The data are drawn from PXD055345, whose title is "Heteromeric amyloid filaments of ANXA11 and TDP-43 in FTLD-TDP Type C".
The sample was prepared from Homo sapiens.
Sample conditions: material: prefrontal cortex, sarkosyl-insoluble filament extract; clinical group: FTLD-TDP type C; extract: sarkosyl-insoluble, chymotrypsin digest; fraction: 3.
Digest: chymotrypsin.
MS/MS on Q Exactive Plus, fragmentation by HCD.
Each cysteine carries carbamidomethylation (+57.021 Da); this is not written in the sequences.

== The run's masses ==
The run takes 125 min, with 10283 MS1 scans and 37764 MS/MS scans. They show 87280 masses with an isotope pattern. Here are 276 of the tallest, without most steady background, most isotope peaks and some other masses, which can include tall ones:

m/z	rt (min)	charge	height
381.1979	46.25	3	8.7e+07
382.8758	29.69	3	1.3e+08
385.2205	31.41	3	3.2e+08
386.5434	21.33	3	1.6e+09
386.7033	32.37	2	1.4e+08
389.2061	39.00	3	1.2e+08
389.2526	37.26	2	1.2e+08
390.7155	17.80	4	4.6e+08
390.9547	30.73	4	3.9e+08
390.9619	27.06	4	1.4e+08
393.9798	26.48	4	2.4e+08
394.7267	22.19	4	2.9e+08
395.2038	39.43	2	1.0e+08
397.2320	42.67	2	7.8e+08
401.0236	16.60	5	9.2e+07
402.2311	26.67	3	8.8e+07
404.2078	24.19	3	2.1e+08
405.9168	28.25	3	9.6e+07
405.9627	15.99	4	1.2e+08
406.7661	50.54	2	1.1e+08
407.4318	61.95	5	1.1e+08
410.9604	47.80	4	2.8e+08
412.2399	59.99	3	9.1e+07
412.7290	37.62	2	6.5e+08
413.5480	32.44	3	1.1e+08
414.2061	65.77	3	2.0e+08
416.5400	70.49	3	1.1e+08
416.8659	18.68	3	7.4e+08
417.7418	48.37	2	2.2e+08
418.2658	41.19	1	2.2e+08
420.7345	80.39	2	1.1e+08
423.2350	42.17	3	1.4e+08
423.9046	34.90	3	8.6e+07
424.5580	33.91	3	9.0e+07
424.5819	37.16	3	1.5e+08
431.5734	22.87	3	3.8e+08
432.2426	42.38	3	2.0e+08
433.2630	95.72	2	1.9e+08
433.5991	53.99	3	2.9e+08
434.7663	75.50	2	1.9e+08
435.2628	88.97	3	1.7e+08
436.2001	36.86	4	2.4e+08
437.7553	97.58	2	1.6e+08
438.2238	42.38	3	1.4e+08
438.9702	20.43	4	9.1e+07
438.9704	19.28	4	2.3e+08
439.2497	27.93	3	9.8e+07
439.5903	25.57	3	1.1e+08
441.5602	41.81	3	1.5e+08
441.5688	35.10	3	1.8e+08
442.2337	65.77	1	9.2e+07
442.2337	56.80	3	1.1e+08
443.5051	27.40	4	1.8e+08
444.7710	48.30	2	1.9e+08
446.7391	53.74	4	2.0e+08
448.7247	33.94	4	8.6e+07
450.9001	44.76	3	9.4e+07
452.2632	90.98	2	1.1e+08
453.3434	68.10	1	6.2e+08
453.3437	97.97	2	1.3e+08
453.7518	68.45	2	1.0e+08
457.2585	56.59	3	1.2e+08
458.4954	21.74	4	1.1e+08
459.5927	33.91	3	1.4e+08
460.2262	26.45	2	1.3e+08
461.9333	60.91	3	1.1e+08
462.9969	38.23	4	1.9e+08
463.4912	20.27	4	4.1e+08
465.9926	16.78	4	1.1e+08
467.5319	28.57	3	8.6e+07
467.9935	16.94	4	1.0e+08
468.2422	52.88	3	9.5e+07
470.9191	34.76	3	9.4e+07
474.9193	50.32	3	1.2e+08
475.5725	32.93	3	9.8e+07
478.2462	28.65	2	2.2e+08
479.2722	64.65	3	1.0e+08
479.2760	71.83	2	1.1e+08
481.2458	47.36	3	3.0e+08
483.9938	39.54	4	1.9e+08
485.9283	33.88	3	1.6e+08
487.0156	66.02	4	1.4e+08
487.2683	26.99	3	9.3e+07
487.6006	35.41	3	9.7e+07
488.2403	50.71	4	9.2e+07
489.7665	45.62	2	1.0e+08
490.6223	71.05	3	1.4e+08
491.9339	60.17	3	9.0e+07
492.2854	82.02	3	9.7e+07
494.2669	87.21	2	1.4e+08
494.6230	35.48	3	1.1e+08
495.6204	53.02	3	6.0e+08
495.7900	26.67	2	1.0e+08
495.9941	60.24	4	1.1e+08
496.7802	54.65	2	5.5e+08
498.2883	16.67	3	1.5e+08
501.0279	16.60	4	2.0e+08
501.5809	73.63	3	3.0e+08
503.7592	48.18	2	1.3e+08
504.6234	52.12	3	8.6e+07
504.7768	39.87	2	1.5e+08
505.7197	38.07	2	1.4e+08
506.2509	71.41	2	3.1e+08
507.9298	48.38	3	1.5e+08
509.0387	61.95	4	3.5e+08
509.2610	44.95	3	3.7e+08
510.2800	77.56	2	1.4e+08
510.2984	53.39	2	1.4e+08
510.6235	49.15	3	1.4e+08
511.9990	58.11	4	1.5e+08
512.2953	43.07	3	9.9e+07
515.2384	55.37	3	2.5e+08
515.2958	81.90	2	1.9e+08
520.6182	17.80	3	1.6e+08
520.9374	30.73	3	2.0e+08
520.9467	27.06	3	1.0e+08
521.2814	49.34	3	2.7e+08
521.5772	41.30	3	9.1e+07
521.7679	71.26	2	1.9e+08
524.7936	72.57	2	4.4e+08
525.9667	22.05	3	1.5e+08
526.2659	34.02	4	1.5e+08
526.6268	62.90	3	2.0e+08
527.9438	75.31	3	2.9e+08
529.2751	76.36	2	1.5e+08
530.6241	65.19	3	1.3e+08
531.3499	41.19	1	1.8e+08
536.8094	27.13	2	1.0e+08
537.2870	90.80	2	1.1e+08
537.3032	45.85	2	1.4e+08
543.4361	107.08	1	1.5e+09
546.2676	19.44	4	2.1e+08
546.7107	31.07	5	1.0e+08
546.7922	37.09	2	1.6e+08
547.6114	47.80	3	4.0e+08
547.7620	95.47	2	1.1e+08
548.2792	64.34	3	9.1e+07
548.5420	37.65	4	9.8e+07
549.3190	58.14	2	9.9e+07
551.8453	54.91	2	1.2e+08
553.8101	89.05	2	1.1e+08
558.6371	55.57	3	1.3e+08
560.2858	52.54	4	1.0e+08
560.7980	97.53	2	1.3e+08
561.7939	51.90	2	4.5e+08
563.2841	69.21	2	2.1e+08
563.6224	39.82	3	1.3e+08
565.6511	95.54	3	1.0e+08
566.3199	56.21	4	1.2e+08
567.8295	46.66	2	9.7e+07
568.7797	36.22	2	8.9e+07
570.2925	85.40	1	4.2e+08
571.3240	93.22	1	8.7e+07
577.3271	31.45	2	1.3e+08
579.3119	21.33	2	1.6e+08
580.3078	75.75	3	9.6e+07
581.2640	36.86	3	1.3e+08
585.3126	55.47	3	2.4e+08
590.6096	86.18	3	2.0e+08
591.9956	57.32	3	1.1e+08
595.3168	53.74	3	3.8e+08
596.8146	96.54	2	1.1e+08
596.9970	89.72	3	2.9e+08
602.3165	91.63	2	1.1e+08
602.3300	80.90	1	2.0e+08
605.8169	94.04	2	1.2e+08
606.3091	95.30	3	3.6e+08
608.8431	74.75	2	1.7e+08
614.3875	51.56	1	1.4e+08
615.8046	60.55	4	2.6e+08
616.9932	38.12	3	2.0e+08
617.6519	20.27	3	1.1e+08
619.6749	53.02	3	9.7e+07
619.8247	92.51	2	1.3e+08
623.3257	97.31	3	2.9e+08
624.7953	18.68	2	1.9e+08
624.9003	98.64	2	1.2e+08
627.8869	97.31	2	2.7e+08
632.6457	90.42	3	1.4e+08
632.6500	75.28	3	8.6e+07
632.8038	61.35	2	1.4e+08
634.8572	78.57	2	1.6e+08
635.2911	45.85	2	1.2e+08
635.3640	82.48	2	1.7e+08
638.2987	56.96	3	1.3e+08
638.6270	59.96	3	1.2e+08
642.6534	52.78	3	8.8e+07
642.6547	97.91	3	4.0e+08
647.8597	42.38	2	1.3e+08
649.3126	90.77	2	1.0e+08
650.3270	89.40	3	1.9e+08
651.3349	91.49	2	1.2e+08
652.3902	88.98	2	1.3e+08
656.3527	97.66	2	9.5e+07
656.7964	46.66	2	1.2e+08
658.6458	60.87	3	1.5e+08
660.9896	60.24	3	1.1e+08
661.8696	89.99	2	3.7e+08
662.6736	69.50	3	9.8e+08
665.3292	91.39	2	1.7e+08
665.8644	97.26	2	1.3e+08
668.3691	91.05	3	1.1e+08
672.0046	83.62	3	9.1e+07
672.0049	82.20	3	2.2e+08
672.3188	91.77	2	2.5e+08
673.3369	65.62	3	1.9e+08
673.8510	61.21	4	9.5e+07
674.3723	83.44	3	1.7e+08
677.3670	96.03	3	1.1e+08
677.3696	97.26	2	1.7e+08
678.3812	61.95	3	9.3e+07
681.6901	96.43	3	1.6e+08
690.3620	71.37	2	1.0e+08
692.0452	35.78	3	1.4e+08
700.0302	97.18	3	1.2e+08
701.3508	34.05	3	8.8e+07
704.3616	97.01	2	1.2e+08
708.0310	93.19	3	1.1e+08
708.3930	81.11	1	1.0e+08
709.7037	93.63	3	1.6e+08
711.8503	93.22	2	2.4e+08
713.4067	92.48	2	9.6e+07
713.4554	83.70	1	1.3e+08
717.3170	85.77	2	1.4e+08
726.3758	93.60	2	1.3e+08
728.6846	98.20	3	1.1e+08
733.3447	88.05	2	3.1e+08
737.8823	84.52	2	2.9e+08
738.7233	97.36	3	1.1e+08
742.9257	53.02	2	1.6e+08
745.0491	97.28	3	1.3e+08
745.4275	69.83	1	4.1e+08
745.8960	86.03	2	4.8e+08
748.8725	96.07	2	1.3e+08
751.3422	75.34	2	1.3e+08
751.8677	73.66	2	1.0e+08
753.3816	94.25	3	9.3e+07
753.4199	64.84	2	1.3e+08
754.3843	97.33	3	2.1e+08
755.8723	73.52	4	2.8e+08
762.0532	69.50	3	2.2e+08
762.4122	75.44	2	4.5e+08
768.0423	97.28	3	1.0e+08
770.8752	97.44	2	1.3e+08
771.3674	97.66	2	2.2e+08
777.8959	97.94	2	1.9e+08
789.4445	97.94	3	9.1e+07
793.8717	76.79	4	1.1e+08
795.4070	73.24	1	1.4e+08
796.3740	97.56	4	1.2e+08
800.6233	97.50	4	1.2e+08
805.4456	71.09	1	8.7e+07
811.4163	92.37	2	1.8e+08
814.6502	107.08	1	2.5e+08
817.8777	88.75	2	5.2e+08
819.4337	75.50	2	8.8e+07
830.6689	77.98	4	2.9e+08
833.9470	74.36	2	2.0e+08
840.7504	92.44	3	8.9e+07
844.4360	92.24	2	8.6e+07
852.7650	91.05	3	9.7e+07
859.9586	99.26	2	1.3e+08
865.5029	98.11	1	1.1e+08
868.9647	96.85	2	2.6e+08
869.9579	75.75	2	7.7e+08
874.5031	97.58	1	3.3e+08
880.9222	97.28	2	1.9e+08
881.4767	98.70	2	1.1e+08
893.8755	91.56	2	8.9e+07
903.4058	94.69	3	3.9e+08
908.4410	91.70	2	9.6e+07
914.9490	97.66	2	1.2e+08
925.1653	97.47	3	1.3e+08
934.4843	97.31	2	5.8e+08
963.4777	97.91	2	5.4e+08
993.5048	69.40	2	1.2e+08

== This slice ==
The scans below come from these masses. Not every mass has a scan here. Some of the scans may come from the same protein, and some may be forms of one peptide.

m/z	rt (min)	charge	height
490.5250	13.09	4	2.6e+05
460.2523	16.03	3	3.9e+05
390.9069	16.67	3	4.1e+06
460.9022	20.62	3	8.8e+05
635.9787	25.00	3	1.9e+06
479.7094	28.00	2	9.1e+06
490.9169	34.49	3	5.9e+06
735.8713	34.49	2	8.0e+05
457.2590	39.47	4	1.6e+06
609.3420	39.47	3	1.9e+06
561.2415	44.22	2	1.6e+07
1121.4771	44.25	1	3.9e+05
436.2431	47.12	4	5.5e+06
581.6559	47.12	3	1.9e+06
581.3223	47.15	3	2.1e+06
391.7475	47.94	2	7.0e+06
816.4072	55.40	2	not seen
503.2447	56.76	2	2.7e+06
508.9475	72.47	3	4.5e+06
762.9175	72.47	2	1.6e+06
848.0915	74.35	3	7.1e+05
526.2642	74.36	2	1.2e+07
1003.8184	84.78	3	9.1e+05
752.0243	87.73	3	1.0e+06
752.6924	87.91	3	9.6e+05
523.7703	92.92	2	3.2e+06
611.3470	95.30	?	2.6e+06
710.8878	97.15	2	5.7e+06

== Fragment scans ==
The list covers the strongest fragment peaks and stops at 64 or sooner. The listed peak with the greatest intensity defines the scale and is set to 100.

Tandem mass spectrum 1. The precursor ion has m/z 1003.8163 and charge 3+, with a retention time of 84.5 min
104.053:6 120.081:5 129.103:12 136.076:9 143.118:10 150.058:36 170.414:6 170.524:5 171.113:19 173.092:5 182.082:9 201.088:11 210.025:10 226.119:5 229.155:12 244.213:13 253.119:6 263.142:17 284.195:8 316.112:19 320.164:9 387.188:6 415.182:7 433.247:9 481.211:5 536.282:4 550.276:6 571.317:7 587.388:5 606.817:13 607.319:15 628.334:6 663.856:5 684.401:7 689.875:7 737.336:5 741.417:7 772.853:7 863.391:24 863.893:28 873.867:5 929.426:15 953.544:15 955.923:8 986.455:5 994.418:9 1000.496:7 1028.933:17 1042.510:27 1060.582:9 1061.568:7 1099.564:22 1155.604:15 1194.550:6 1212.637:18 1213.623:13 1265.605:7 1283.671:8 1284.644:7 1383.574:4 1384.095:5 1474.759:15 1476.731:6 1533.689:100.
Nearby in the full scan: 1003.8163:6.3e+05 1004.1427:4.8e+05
Annotation: {"182.082": "y1", "253.119": "y2", "481.211": "y4", "863.391": "y15(2+)", "1000.496": "b10", "1099.564": "b11", "1283.671": "b13", "104.053": "imm. M", "136.076": "imm. Y", "863.893": "y15(2+)+i"}
Possible peptides:
#1 VKNVSAGTQDVPSPPSDYVERVDSPMAY isolated at M+1, probability 60%
#2 another sequence or form, probability 40%

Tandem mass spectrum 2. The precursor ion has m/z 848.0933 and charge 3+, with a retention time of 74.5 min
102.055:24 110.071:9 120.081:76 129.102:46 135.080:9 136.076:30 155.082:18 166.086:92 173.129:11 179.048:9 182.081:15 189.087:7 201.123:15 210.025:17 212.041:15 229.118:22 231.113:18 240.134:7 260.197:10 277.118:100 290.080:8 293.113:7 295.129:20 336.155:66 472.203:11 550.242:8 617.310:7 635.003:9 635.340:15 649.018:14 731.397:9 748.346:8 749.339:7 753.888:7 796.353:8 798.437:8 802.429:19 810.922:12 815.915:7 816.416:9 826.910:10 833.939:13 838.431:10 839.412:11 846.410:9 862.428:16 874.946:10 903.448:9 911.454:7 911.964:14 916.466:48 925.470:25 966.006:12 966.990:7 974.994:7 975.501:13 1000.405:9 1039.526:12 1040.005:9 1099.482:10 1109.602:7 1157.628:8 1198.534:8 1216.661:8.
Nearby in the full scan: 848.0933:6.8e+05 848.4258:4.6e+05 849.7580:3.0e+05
Annotation: -
Possible peptides: unassigned

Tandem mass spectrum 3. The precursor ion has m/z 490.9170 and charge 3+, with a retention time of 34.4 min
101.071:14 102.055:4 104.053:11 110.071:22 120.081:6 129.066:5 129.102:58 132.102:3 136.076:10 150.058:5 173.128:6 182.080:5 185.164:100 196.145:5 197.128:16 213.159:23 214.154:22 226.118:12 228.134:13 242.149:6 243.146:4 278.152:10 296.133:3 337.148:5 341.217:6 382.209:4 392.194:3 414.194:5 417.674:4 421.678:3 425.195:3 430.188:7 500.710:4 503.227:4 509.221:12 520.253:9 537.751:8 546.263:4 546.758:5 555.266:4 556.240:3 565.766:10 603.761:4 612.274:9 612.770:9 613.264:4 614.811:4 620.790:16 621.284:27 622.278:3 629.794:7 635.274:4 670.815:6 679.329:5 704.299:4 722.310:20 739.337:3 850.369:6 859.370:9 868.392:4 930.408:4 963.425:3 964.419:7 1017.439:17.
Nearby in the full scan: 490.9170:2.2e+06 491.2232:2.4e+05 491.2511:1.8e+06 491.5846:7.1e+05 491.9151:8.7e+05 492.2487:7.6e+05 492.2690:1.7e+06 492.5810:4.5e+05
Annotation: {"150.058": "y1", "278.152": "y2", "392.194": "y3", "520.253": "y4", "635.274": "y5", "722.310": "y6", "859.370": "y7", "430.188": "y7(2+)", "930.408": "y8", "1017.439": "y9", "509.221": "y9(2+)", "565.766": "y10(2+)", "629.794": "y11(2+)", "679.329": "y12(2+)", "213.159": "b2", "341.217": "b3", "503.227": "y4-NH3", "704.299": "y6-H2O", "421.678": "y7-NH3(2+)", "500.710": "y9-NH3(2+)", "620.790": "y11-H2O(2+)", "621.284": "y11-NH3(2+)", "670.815": "y12-NH3(2+)", "185.164": "a2", "214.154": "int(QI-CO)", "228.134": "int(VQ)", "242.149": "int(QI)", "243.146": "int(NK)", "296.133": "int(SAH)", "101.071": "imm. Q", "104.053": "imm. M", "110.071": "imm. H"}
Possible peptides:
#1 LVQISAHSDQNKM, probability 99%

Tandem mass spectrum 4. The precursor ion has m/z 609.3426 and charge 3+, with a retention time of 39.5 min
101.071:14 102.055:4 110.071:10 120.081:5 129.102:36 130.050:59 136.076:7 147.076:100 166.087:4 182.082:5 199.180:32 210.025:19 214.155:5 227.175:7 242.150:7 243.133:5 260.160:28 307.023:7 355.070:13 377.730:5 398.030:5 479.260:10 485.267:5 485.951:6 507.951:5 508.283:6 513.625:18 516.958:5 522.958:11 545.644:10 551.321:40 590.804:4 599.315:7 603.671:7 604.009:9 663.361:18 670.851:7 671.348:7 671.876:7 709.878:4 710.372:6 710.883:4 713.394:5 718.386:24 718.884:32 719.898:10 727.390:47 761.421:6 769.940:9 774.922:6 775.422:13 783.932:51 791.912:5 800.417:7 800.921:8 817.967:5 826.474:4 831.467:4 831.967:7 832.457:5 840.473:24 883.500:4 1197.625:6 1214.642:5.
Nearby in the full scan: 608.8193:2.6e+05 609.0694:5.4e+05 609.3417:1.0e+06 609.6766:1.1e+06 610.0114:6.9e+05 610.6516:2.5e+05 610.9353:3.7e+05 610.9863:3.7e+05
Annotation: {"147.076": "y1", "260.160": "y2", "800.417": "y13(2+)", "227.175": "b2", "377.730": "b6(2+)", "883.500": "b7", "1197.625": "b10", "599.315": "b10(2+)", "663.361": "b11(2+)", "727.390": "b12(2+)", "783.932": "b13(2+)", "840.473": "b14(2+)", "130.050": "y1-NH3", "242.150": "y2-H2O", "243.133": "y2-NH3", "791.912": "y13-NH3(2+)", "590.804": "b10-NH3(2+)", "718.386": "b12-H2O(2+)", "718.884": "b12-NH3(2+)", "774.922": "b13-H2O(2+)", "775.422": "b13-NH3(2+)", "831.467": "b14-H2O(2+)", "831.967": "b14-NH3(2+)", "199.180": "a2", "603.671": "precursor-NH3(3+)", "101.071": "imm. Q", "102.055": "imm. E", "604.009": "precursor-NH3(3+)+i", "800.921": "y13(2+)+i"}
Possible peptides:
#1 LINRKEEENAKQILQ, probability 99%

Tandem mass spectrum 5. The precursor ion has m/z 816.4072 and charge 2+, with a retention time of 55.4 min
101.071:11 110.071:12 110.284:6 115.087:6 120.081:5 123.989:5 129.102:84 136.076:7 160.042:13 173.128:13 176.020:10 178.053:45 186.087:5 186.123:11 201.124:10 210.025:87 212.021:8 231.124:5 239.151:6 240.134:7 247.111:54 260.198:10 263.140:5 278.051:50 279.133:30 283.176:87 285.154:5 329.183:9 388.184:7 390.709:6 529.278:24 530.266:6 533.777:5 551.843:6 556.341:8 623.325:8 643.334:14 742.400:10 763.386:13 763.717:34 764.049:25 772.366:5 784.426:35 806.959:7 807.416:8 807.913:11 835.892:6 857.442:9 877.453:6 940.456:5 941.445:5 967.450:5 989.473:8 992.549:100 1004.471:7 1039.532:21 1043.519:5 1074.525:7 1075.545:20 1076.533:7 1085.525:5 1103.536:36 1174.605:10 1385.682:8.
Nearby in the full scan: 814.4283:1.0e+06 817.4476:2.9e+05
Annotation: {"247.111": "y2", "529.278": "y5", "989.473": "y9", "388.184": "b4", "530.266": "b6", "643.334": "b7", "742.400": "b8", "857.442": "b9", "1004.471": "b10", "1103.536": "b11", "1385.682": "b14", "1039.532": "b11-CH4SO", "1085.525": "b11-H2O", "1075.545": "a11", "807.416": "precursor-H2O(2+)", "807.913": "precursor-NH3(2+)"}
Possible peptides:
#1 KSGDAAIVDM(ox)VPGKPM, probability 99%

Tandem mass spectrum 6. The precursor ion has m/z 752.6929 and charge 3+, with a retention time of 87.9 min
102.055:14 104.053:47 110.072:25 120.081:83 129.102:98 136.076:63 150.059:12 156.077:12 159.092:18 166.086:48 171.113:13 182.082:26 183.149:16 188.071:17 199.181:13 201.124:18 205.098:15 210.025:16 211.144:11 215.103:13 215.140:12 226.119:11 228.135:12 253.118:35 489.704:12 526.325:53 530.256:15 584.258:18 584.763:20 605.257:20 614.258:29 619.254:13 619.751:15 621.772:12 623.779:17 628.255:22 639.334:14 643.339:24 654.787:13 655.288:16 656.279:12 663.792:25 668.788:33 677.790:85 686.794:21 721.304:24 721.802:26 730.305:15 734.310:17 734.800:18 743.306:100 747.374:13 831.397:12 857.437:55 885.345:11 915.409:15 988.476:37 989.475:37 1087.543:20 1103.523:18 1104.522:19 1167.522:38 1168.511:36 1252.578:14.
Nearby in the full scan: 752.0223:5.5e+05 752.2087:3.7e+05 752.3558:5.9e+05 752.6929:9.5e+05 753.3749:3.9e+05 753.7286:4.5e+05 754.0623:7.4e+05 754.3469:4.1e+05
Annotation: {"166.086": "y1", "253.118": "y2", "885.345": "y7", "1167.522": "y10", "584.258": "y10(2+)", "530.256": "b6", "643.339": "b7", "857.437": "b9", "988.476": "b10", "1087.543": "b11", "1103.523": "y10-CH4SO", "102.055": "imm. E", "104.053": "imm. M", "120.081": "imm. F", "584.763": "y10(2+)+i", "989.475": "b10+i", "1104.522": "y10-CH4SO+i"}
Possible peptides:
#1 KSGDAAIVDMVPGKPM(ox)CVESF isolated at M+2, probability 90%

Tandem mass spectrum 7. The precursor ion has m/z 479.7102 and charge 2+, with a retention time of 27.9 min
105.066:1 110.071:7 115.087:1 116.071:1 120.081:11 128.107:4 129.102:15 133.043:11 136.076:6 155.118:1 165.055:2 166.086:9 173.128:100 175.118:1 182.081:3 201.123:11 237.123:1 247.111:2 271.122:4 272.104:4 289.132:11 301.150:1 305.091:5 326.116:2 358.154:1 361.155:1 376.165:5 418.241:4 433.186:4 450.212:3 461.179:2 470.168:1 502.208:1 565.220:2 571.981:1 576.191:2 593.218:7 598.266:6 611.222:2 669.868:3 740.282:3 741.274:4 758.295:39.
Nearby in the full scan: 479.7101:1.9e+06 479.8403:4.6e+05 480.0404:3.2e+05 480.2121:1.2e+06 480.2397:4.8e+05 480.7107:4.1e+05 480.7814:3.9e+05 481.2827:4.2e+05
Annotation: {"166.086": "y1", "326.116": "y2", "470.168": "y4", "598.266": "y5", "758.295": "y6", "201.123": "b2", "361.155": "b3", "740.282": "y6-H2O", "741.274": "y6-NH3", "173.128": "a2", "289.132": "int(CK)", "305.091": "int(SGC)", "358.154": "int(CKS-H2O)", "376.165": "int(CKS)", "433.186": "int(CKSG)", "120.081": "imm. F", "133.043": "imm. C(cam)"}
Possible peptides:
#1 SICKSGCF, probability 99%

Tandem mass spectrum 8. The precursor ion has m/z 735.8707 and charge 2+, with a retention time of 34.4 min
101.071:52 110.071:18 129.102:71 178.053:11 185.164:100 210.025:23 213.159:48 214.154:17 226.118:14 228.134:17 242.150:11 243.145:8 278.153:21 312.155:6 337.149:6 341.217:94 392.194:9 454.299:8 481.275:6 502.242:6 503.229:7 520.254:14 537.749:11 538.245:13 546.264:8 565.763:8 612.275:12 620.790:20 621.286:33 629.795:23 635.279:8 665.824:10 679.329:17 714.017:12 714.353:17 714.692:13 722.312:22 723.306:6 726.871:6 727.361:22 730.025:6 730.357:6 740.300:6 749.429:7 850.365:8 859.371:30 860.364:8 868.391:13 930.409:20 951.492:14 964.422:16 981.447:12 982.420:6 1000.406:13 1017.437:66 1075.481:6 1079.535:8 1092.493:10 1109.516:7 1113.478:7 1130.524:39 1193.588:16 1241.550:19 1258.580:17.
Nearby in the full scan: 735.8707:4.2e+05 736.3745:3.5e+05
Same neutral mass as scan 3, in a different charge state and at about the same time. The peaks in common include scan 3's y5, y6, y7, y8, y9, y10(2+), y11(2+) and y12(2+).
Annotation: {"278.153": "y2", "392.194": "y3", "520.254": "y4", "635.279": "y5", "722.312": "y6", "859.371": "y7", "930.409": "y8", "1017.437": "y9", "1130.524": "y10", "565.763": "y10(2+)", "1258.580": "y11", "629.795": "y11(2+)", "679.329": "y12(2+)", "213.159": "b2", "341.217": "b3", "454.299": "b4", "749.429": "b7", "951.492": "b9", "1193.588": "b11", "502.242": "y4-H2O", "503.229": "y4-NH3", "1000.406": "y9-NH3", "1241.550": "y11-NH3", "620.790": "y11-H2O(2+)", "621.286": "y11-NH3(2+)", "185.164": "a2", "726.871": "precursor-H2O(2+)", "727.361": "precursor-NH3(2+)", "214.154": "int(QI-CO)", "228.134": "int(VQ)", "242.150": "int(QI)", "243.145": "int(NK)", "101.071": "imm. Q", "110.071": "imm. H"}
Possible peptides:
#1 LVQISAHSDQNKM, probability 99%

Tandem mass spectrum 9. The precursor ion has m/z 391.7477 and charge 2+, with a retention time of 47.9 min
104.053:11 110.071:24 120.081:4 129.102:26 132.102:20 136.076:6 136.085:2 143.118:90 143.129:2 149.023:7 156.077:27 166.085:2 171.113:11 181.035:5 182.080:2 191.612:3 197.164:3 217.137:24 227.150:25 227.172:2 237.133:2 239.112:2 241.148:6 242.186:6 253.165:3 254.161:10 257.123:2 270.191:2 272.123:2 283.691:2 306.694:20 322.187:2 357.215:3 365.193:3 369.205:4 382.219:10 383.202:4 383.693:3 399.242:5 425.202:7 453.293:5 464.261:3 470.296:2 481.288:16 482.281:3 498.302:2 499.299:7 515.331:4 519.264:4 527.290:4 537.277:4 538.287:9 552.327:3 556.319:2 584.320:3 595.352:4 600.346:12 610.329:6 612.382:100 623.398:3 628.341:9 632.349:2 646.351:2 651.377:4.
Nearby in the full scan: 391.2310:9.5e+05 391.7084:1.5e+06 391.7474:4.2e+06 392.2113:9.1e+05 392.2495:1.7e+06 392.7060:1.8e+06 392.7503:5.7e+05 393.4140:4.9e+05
Annotation: {"132.102": "y1", "515.331": "y5", "612.382": "y6", "306.694": "y6(2+)", "171.113": "b2", "481.288": "b5", "241.148": "b5(2+)", "552.327": "b6", "498.302": "y5-NH3", "595.352": "y6-NH3", "464.261": "b5-NH3", "143.118": "a2", "453.293": "a5", "382.219": "int(PGRA)"}
Possible peptides:
#1 GIPGRAVL, probability 65%
#2 GIPRQVL, probability 15%
#3 another sequence or form, probability 20%

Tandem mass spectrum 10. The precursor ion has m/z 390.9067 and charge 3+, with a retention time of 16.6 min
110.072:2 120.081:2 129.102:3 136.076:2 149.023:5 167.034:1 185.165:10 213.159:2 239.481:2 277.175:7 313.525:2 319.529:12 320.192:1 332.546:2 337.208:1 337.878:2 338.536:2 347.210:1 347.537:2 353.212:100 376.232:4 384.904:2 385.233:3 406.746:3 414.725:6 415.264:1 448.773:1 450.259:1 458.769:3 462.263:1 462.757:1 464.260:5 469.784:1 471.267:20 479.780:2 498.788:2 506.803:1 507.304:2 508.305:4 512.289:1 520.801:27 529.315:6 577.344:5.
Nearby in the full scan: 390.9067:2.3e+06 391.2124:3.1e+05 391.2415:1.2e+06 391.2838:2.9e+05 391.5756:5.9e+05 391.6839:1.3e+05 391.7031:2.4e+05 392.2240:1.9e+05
Annotation: {"337.208": "y6(2+)", "277.175": "y7(3+)", "479.780": "y8(2+)", "529.315": "y9(2+)", "353.212": "y9(3+)", "213.159": "b2", "469.784": "b8(2+)", "406.746": "y7-NH3(2+)", "471.267": "y8-NH3(2+)", "520.801": "y9-NH3(2+)", "185.165": "a2", "384.904": "precursor-H2O(3+)", "385.233": "precursor-NH3(3+)"}
Possible peptides:
#1 LVERAGRRTL, probability 95%

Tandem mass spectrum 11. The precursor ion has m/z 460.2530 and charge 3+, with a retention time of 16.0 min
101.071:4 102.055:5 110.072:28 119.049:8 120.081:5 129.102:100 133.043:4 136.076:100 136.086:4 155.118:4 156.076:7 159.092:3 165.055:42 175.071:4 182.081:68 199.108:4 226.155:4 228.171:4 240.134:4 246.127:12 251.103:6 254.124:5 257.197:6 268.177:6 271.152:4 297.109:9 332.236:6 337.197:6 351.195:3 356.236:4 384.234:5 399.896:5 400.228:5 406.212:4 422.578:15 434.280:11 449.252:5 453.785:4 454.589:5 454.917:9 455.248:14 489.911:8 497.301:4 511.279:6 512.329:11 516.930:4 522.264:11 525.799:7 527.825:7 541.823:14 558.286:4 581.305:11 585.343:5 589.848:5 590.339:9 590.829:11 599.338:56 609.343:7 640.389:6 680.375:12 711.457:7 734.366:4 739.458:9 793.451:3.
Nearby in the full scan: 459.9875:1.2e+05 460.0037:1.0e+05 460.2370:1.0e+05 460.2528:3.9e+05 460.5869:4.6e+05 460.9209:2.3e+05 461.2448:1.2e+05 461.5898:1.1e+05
Annotation: {"182.081": "y1", "297.109": "y2", "271.152": "b2", "384.234": "b3", "512.329": "b4", "640.389": "b5", "739.458": "b6", "434.280": "b7(2+)", "541.823": "b10(2+)", "599.338": "b11(2+)", "254.124": "b2-NH3", "453.785": "b8-H2O(2+)", "497.301": "b9-H2O(2+)", "590.339": "b11-H2O(2+)", "590.829": "b11-NH3(2+)", "356.236": "a3", "711.457": "a6", "228.171": "int(VK)", "101.071": "imm. Q", "136.076": "imm. Y"}
Possible peptides:
#1 NRLKQVKGSADY, probability 99%

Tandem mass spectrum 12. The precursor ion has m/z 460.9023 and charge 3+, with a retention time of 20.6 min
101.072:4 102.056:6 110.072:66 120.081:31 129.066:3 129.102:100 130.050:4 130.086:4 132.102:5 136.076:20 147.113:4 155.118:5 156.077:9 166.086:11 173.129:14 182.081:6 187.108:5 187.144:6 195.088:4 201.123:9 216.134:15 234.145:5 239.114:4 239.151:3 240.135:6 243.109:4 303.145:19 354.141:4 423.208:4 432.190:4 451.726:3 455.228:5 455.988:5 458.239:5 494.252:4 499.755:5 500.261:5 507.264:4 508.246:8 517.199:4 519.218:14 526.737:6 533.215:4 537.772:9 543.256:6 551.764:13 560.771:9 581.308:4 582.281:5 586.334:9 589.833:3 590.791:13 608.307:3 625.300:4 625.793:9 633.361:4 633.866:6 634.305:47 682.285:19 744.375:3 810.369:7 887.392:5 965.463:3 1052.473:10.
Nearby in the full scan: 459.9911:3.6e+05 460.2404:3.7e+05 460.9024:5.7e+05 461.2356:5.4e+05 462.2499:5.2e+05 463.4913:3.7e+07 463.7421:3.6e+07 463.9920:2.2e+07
Annotation: {"166.086": "y1", "303.145": "y2", "432.190": "y3", "519.218": "y4", "682.285": "y5", "810.369": "y6", "1052.473": "y8", "526.737": "y8(2+)", "590.791": "y9(2+)", "634.305": "y10(2+)", "423.208": "y10(3+)", "201.123": "b2", "608.307": "b10(2+)", "582.281": "y9-NH3(2+)", "625.300": "y10-H2O(2+)", "625.793": "y10-NH3(2+)", "173.129": "a2", "455.228": "precursor-NH3(3+)", "216.134": "int(SK)", "243.109": "int(NQ)", "354.141": "int(SEH)", "517.199": "int(YSEH)", "101.072": "imm. Q", "102.056": "imm. E", "110.072": "imm. H", "120.081": "imm. F", "136.076": "imm. Y"}
Possible peptides:
#1 LSKNQKYSEHF, probability 99%

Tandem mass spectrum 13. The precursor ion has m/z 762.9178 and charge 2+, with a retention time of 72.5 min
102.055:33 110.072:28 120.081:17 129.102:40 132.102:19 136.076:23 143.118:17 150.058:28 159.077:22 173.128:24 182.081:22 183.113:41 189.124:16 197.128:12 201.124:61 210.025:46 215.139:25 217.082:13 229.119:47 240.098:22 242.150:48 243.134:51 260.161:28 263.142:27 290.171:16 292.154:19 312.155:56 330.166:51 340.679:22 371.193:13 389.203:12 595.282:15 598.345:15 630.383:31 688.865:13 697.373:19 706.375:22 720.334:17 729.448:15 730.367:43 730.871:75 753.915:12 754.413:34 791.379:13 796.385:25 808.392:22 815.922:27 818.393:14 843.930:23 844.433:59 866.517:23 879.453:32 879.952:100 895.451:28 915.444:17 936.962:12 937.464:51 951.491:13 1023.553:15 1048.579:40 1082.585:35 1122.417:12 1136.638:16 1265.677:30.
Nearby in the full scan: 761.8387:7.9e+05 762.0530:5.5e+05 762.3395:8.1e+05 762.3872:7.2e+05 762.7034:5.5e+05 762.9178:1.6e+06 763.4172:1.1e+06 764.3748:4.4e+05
Annotation: {"132.102": "y1", "260.161": "y2", "389.203": "y3", "630.383": "y5", "729.448": "y6", "866.517": "y7", "1082.585": "y9", "706.375": "y12(2+)", "201.124": "b2", "330.166": "b3", "796.385": "b7", "895.451": "b8", "1023.553": "b9", "1136.638": "b10", "1265.677": "b11", "697.373": "b12(2+)", "242.150": "y2-H2O", "243.134": "y2-NH3", "371.193": "y3-H2O", "183.113": "b2-H2O", "312.155": "b3-H2O", "173.128": "a2", "753.915": "precursor-H2O(2+)", "102.055": "imm. E", "110.072": "imm. H"}
Possible peptides:
#1 LSELSEHVKLEQL, probability 99%

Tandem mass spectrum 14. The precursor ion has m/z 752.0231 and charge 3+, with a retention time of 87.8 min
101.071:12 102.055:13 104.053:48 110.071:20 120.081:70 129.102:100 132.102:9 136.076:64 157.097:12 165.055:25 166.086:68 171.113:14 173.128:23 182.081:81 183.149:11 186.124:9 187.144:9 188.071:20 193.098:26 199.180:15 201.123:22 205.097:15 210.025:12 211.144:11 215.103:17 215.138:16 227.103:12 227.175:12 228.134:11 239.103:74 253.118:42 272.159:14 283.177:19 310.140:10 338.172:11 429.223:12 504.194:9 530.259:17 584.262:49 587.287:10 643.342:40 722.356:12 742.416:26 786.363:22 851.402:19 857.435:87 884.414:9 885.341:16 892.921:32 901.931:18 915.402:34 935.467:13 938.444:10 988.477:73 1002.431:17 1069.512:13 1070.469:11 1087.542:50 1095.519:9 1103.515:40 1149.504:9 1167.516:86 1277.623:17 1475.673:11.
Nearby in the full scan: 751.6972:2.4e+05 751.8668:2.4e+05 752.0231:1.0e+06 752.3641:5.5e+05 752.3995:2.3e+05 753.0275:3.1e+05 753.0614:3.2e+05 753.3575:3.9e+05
Compared with scan 5, the neutral mass is about 622.25 Da heavier. Recurring here: that scan's b6, b7, b8 and b9.
Annotation: {"166.086": "y1", "253.118": "y2", "885.341": "y7", "1070.469": "y9", "1167.516": "y10", "584.262": "y10(2+)", "530.259": "b6", "643.342": "b7", "742.416": "b8", "857.435": "b9", "429.223": "b9(2+)", "988.477": "b10", "1087.542": "b11", "1103.515": "y10-CH4SO", "1149.504": "y10-H2O", "186.124": "int(GK)", "215.103": "int(VD)", "283.177": "int(PGK)", "504.194": "int(PM(ox)CV)", "102.055": "imm. E", "104.053": "imm. M", "120.081": "imm. F"}
Possible peptides:
#1 KSGDAAIVDMVPGKPM(ox)CVESF, probability 99%

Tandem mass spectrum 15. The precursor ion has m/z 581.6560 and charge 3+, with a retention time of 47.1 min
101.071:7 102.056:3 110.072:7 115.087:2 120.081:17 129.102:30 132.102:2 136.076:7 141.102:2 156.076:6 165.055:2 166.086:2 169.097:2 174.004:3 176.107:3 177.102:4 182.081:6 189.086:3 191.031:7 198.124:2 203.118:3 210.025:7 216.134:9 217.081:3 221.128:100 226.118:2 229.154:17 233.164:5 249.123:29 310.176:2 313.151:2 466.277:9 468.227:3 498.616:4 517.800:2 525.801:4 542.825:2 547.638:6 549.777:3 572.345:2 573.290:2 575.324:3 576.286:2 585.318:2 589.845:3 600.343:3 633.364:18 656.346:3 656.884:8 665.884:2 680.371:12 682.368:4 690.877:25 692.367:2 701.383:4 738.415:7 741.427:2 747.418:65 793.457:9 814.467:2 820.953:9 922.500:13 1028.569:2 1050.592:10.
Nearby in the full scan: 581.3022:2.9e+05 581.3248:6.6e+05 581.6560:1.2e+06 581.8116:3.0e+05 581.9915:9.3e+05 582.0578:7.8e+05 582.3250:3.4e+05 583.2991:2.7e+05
Annotation: {"182.081": "y1", "310.176": "y2", "466.277": "y3", "680.371": "y5", "793.457": "y6", "922.500": "y7", "1050.592": "y8", "525.801": "y8(2+)", "589.845": "y9(2+)", "633.364": "y10(2+)", "690.877": "y11(2+)", "747.418": "y12(2+)", "498.616": "y12(3+)", "820.953": "y13(2+)", "547.638": "y13(3+)", "249.123": "b2", "692.367": "b6", "682.368": "y11-NH3(2+)", "738.415": "y12-H2O(2+)", "221.128": "a2", "198.124": "int(SK-H2O)", "216.134": "int(SK)", "102.056": "imm. E", "120.081": "imm. F", "136.076": "imm. Y"}
Possible peptides:
#1 TFLN(deam)SKKEIVDRKY isolated at M+1, probability 90%

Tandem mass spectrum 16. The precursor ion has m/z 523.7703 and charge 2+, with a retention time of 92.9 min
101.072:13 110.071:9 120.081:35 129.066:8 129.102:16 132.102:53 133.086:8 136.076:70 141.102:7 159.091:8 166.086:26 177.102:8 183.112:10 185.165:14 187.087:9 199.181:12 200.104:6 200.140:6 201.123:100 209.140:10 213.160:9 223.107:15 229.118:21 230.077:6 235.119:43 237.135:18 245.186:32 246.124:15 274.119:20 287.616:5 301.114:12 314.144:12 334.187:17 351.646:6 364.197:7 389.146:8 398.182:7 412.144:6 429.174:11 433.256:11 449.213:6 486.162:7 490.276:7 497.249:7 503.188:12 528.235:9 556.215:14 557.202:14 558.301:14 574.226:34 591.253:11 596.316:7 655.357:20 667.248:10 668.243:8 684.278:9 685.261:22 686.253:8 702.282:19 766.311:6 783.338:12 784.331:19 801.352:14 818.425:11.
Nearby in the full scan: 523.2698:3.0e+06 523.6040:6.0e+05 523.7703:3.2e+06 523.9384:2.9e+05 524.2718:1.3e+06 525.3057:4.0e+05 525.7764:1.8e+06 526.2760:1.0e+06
Annotation: {"166.086": "y1", "223.107": "y2", "558.301": "y5", "655.357": "y6", "818.425": "y7", "229.118": "b2", "201.123": "a2", "334.187": "int(PHV)", "398.182": "int(YPH)", "433.256": "int(PHVV)", "490.276": "int(PHVVG)", "497.249": "int(YPHV)", "110.071": "imm. H", "120.081": "imm. F", "136.076": "imm. Y"}
Possible peptides:
#1 DLYPHVVGF, probability 80%
#2 another sequence or form, probability 20%

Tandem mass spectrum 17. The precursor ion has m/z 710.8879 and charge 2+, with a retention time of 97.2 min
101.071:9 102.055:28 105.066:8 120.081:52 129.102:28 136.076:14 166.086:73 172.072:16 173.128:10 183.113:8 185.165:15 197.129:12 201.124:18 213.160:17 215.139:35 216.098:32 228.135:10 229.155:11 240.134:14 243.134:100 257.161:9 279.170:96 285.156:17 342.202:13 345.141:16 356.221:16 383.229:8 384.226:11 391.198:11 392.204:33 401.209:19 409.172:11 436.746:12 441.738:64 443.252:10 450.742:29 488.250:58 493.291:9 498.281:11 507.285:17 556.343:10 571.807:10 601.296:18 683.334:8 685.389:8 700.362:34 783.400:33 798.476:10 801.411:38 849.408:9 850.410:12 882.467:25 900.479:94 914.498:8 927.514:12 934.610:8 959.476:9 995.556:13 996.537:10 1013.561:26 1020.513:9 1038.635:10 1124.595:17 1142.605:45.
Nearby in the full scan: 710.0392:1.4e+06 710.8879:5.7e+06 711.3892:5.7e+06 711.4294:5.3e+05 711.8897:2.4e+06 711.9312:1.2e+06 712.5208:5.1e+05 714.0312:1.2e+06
Annotation: {"166.086": "y1", "279.170": "y2", "216.098": "b2", "345.141": "b3", "601.296": "b5", "700.362": "b6", "801.411": "b7", "401.209": "b7(2+)", "900.479": "b8", "450.742": "b8(2+)", "1013.561": "b9", "507.285": "b9(2+)", "1142.605": "b10", "571.807": "b10(2+)", "683.334": "b6-NH3", "783.400": "b7-H2O", "392.204": "b7-H2O(2+)", "882.467": "b8-H2O", "441.738": "b8-H2O(2+)", "995.556": "b9-H2O", "996.537": "b9-NH3", "498.281": "b9-H2O(2+)", "1124.595": "b10-H2O", "173.128": "int(VT-CO)", "183.113": "int(VT-H2O)", "185.165": "int(VL-CO)", "201.124": "int(VT)", "213.160": "int(VL)", "215.139": "int(LE-CO)", "228.135": "int(QV)", "243.134": "int(LE)", "257.161": "int(KQ)", "342.202": "int(VLE)", "356.221": "int(LEL)", "443.252": "int(TVLE)", "101.071": "imm. Q", "102.055": "imm. E", "120.081": "imm. F"}
Possible peptides:
#1 SQEKQVTVLELF, probability 99%

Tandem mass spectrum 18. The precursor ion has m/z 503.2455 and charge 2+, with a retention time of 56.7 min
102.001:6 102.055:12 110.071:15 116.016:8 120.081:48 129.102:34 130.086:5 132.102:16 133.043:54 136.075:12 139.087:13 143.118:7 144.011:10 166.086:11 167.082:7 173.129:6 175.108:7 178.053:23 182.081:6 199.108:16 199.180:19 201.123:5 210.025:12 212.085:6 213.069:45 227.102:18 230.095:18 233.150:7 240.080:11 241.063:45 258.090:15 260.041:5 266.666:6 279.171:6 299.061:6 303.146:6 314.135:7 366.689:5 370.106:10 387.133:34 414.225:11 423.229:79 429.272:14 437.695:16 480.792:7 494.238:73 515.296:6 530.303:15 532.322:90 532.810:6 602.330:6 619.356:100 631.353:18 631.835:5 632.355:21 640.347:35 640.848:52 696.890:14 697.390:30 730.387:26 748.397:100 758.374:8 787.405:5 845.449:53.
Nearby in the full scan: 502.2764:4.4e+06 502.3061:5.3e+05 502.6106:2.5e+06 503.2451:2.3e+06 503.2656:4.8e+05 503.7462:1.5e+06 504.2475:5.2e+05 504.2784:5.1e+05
Annotation: {"132.102": "y1", "279.171": "y2", "532.322": "y4", "266.666": "y4(2+)", "619.356": "y5", "748.397": "y6", "845.449": "y7", "423.229": "y7(2+)", "258.090": "b2", "387.133": "b3", "437.695": "b7(2+)", "515.296": "y4-NH3", "602.330": "y5-NH3", "730.387": "y6-H2O", "414.225": "y7-H2O(2+)", "240.080": "b2-H2O", "133.043": "a1", "230.095": "a2", "494.238": "precursor-H2O(2+)", "199.108": "int(PE-CO)", "227.102": "int(PE)", "314.135": "int(PES)", "102.055": "imm. E", "120.081": "imm. F"}
Possible peptides:
#1 CPESPRFL, probability 99%

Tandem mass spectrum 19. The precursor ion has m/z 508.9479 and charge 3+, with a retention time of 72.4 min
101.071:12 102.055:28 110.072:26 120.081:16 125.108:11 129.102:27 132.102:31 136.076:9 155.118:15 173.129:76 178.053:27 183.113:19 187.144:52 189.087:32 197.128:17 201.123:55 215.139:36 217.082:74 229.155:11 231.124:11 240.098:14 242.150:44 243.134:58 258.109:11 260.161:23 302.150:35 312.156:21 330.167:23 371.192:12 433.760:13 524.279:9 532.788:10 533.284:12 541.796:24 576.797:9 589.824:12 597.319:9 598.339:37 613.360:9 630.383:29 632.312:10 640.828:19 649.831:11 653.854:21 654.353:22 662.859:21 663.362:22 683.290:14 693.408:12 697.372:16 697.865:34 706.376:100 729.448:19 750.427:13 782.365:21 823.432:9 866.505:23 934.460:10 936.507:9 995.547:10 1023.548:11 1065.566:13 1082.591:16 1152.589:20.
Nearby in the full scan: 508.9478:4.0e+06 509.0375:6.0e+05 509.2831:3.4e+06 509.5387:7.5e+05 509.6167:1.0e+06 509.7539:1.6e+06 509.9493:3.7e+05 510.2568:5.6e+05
The same neutral mass as scan 13, in a different charge state and at about the same time. Recurring here: scan 13's b12(2+), y1, y2, y5, y6, y7, y9 and y12(2+).
Annotation: {"132.102": "y1", "260.161": "y2", "630.383": "y5", "729.448": "y6", "866.505": "y7", "433.760": "y7(2+)", "995.547": "y8", "1082.591": "y9", "541.796": "y9(2+)", "598.339": "y10(2+)", "662.859": "y11(2+)", "706.376": "y12(2+)", "201.123": "b2", "330.167": "b3", "1023.548": "b9", "697.372": "b12(2+)", "242.150": "y2-H2O", "243.134": "y2-NH3", "371.192": "y3-H2O", "613.360": "y5-NH3", "1065.566": "y9-NH3", "532.788": "y9-H2O(2+)", "533.284": "y9-NH3(2+)", "589.824": "y10-NH3(2+)", "653.854": "y11-H2O(2+)", "697.865": "y12-NH3(2+)", "183.113": "b2-H2O", "312.156": "b3-H2O", "173.129": "a2", "189.087": "int(SE-CO)", "217.082": "int(SE)", "240.098": "int(EQ-H2O)", "258.109": "int(EQ)", "101.071": "imm. Q", "102.055": "imm. E", "110.072": "imm. H", "654.353": "y11-H2O(2+)+i", "663.362": "y11(2+)+i"}
Possible peptides:
#1 LSELSEHVKLEQL, probability 99%

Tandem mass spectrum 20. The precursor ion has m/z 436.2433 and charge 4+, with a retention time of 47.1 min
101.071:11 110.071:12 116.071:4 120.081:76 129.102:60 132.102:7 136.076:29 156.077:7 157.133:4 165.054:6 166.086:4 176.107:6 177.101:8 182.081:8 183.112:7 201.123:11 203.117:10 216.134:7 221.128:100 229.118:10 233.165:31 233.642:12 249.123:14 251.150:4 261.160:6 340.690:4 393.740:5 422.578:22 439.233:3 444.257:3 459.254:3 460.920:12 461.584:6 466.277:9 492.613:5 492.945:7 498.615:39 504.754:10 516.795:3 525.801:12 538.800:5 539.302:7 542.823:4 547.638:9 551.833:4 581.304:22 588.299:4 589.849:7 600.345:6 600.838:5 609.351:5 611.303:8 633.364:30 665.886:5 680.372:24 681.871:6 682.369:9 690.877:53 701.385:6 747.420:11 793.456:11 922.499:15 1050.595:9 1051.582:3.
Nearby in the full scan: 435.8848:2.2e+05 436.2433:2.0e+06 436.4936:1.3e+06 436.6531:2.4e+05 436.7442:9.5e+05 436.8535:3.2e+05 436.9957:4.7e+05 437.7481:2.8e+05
Annotation: {"182.081": "y1", "466.277": "y3", "233.642": "y3(2+)", "581.304": "y4", "680.372": "y5", "340.690": "y5(2+)", "793.456": "y6", "922.499": "y7", "1050.595": "y8", "525.801": "y8(2+)", "589.849": "y9(2+)", "633.364": "y10(2+)", "422.578": "y10(3+)", "690.877": "y11(2+)", "460.920": "y11(3+)", "747.420": "y12(2+)", "498.615": "y12(3+)", "547.638": "y13(3+)", "249.123": "b2", "516.795": "y8-H2O(2+)", "681.871": "y11-H2O(2+)", "682.369": "y11-NH3(2+)", "221.128": "a2", "201.123": "int(LN(deam)-CO)", "216.134": "int(SK)", "229.118": "int(LN(deam))", "233.165": "int(FL-CO)", "261.160": "int(FL)", "459.254": "int(N(deam)SKK)", "120.081": "imm. F", "136.076": "imm. Y"}
Possible peptides:
#1 TFLN(deam)SKKEIVDRKY, probability 99%

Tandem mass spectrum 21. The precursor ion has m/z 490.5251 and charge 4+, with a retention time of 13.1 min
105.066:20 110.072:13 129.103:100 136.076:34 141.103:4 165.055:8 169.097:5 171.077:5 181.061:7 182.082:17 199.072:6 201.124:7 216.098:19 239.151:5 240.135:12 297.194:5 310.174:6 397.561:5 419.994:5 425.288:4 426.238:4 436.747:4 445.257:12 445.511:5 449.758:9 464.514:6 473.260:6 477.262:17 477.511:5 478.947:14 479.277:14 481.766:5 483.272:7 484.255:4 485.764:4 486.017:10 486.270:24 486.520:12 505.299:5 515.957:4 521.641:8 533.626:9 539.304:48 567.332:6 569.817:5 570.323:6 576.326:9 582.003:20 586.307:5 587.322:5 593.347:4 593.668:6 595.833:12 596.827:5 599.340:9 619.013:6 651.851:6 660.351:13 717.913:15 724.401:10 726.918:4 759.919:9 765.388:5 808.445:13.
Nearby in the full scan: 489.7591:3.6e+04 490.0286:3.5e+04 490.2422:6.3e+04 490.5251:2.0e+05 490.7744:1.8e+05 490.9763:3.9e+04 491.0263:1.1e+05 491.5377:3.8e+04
Annotation: {"182.082": "y1", "310.174": "y2", "567.332": "y9(2+)", "595.833": "y10(2+)", "397.561": "y10(3+)", "660.351": "y11(2+)", "724.401": "y12(2+)", "483.272": "y12(3+)", "759.919": "y13(2+)", "808.445": "y14(2+)", "539.304": "y14(3+)", "582.003": "y15(3+)", "216.098": "b2", "593.347": "b16(3+)", "587.322": "y10-NH3(2+)", "651.851": "y11-NH3(2+)", "199.072": "b2-NH3", "486.017": "precursor-H2O(4+)", "486.270": "precursor-NH3(4+)", "297.194": "int(KPA)", "425.288": "int(KPAK)", "426.238": "int(PAKE)", "136.076": "imm. Y", "486.520": "precursor-NH3(4+)+i"}
Possible peptides:
#1 SQKPAKEGPRLSKNQKY, probability 99%

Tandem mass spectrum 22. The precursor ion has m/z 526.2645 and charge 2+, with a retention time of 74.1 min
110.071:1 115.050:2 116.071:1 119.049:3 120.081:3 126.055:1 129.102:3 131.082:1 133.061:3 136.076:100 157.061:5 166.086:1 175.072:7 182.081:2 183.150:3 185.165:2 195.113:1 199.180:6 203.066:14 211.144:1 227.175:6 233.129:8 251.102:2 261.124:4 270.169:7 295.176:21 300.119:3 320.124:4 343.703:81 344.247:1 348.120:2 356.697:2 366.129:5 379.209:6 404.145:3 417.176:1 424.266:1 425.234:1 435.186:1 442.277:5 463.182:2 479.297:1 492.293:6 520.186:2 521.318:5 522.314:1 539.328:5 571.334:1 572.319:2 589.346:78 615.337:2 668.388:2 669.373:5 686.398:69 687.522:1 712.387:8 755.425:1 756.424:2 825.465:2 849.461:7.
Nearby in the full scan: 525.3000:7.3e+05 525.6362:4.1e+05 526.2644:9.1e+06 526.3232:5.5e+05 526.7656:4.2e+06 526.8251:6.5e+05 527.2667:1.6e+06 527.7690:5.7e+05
Annotation: {"166.086": "y1", "379.209": "y3", "492.293": "y4", "589.346": "y5", "295.176": "y5(2+)", "686.398": "y6", "343.703": "y6(2+)", "849.461": "y7", "425.234": "y7(2+)", "203.066": "b2", "366.129": "b3", "463.182": "b4", "572.319": "y5-NH3", "669.373": "y6-NH3", "348.120": "b3-H2O", "175.072": "a2", "435.186": "a4", "183.150": "int(PL-CO)", "195.113": "int(PP)", "211.144": "int(PL)", "233.129": "int(YP-CO)", "261.124": "int(YP)", "424.266": "int(PLGR)", "521.318": "int(PPLGR)", "120.081": "imm. F", "136.076": "imm. Y"}
Possible peptides:
#1 SDYPPLGRF, probability 99%

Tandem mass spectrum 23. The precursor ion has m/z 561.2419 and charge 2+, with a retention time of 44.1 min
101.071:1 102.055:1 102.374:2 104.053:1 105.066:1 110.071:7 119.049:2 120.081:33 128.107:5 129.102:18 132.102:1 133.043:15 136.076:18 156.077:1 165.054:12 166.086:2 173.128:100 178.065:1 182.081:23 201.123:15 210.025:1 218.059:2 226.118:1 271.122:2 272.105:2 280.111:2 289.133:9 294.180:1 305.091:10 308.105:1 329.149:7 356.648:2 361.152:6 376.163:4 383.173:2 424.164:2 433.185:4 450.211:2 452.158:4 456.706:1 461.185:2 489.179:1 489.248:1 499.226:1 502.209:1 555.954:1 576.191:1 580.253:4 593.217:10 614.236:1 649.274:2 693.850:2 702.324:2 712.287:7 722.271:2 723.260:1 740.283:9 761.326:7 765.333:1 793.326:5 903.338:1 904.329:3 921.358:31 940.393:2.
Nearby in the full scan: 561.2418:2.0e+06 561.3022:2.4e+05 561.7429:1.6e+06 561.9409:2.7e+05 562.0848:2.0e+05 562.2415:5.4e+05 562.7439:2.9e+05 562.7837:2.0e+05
Against scan 7, the neutral mass is about 163.06 Da heavier. Recurring here: scan 7's b2 and b3. Shifted by that mass: that scan's y1 to 329.149 (y2 here), y2 to 489.179 (y3 here), y5 to 761.326 (y6 here), y6 to 921.358 (y7 here).
Annotation: {"182.081": "y1", "329.149": "y2", "489.179": "y3", "761.326": "y6", "921.358": "y7", "461.185": "y7(2+)", "201.123": "b2", "361.152": "b3", "489.248": "b4", "793.326": "b7", "940.393": "b8", "903.338": "y7-H2O", "904.329": "y7-NH3", "173.128": "a2", "765.333": "a7", "218.059": "int(GC)", "280.111": "int(CF-CO)", "289.133": "int(CK)", "305.091": "int(SGC)", "308.105": "int(CF)", "376.163": "int(CKS)", "433.185": "int(CKSG)", "452.158": "int(SGCF)", "120.081": "imm. F", "133.043": "imm. C(cam)", "136.076": "imm. Y"}
Possible peptides:
#1 SICKSGCFY, probability 99%

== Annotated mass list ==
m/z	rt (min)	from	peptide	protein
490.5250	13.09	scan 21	SQKPAKEGPRLSKNQKY	MOBP
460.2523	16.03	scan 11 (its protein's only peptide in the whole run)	NRLKQVKGSADY	OCLN (rests on one peptide)
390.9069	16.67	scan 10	LVERAGRRTL	SLC2A3 (or a close relative)
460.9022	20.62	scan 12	LSKNQKYSEHF	MOBP
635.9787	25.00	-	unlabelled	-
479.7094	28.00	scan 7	SICKSGCF	MOBP
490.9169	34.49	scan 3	LVQISAHSDQNKM	ARHGAP1
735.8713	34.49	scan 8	LVQISAHSDQNKM	ARHGAP1
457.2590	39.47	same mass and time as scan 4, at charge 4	LINRKEEENAKQILQ	SLC2A3
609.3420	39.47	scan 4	LINRKEEENAKQILQ	SLC2A3
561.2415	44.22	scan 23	SICKSGCFY	MOBP
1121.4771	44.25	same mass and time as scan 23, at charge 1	SICKSGCFY	MOBP
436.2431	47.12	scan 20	TFLN(deam)SKKEIVDRKY	MOBP
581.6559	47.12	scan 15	TFLN(deam)SKKEIVDRKY isolated at M+1	MOBP
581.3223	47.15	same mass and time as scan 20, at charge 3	TFLN(deam)SKKEIVDRKY	MOBP
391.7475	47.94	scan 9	GIPGRAVL (uncertain)	-
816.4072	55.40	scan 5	KSGDAAIVDM(ox)VPGKPM	EEF1A1 (or a close relative)
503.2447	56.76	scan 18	CPESPRFL	SLC2A3 (or a close relative)
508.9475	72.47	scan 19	LSELSEHVKLEQL	ARHGAP1
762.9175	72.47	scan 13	LSELSEHVKLEQL	ARHGAP1
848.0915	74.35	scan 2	unlabelled	-
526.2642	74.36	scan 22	SDYPPLGRF	EEF1A1 (or a close relative)
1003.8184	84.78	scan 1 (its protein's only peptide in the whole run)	VKNVSAGTQDVPSPPSDYVERVDSPMAY isolated at M+1 (uncertain)	OCLN, if the peptide is right (rests on one peptide)
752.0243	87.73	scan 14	KSGDAAIVDMVPGKPM(ox)CVESF	EEF1A1 (or a close relative)
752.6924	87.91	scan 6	KSGDAAIVDMVPGKPM(ox)CVESF isolated at M+2	EEF1A1 (or a close relative)
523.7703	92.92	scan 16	DLYPHVVGF (uncertain)	ARHGAP1, if the peptide is right
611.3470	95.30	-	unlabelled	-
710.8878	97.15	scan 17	SQEKQVTVLELF	SLC2A3 (or a close relative)

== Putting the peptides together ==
- Scans 3, 8, 13 and 19: 2 peptides of Rho GTPase-activating protein 1 (ARHGAP1, Q07960). These scans cover residues 192-204 and 375-387 of its 439 residues. Scan 16 may belong here too.
- Scans 4, 10, 17 and 18: 4 peptides of Solute carrier family 2, facilitated glucose transporter member 3 (SLC2A3, P11169). These scans cover residues 205-227, 250-261 and 325-334 of its 496 residues. 3 of the peptides could also come from a close relative.
- Scans 5, 6, 14 and 22: 3 peptides of Elongation factor 1-alpha 1 (EEF1A1, P68104). These scans cover residues 395-424 of its 462 residues. Each could also come from a close relative.
- Scans 7, 12, 15, 20, 21 and 23: 5 peptides of Myelin-associated oligodendrocyte basic protein (MOBP, Q13875). These scans cover residues 2-22 and 31-53 of its 183 residues.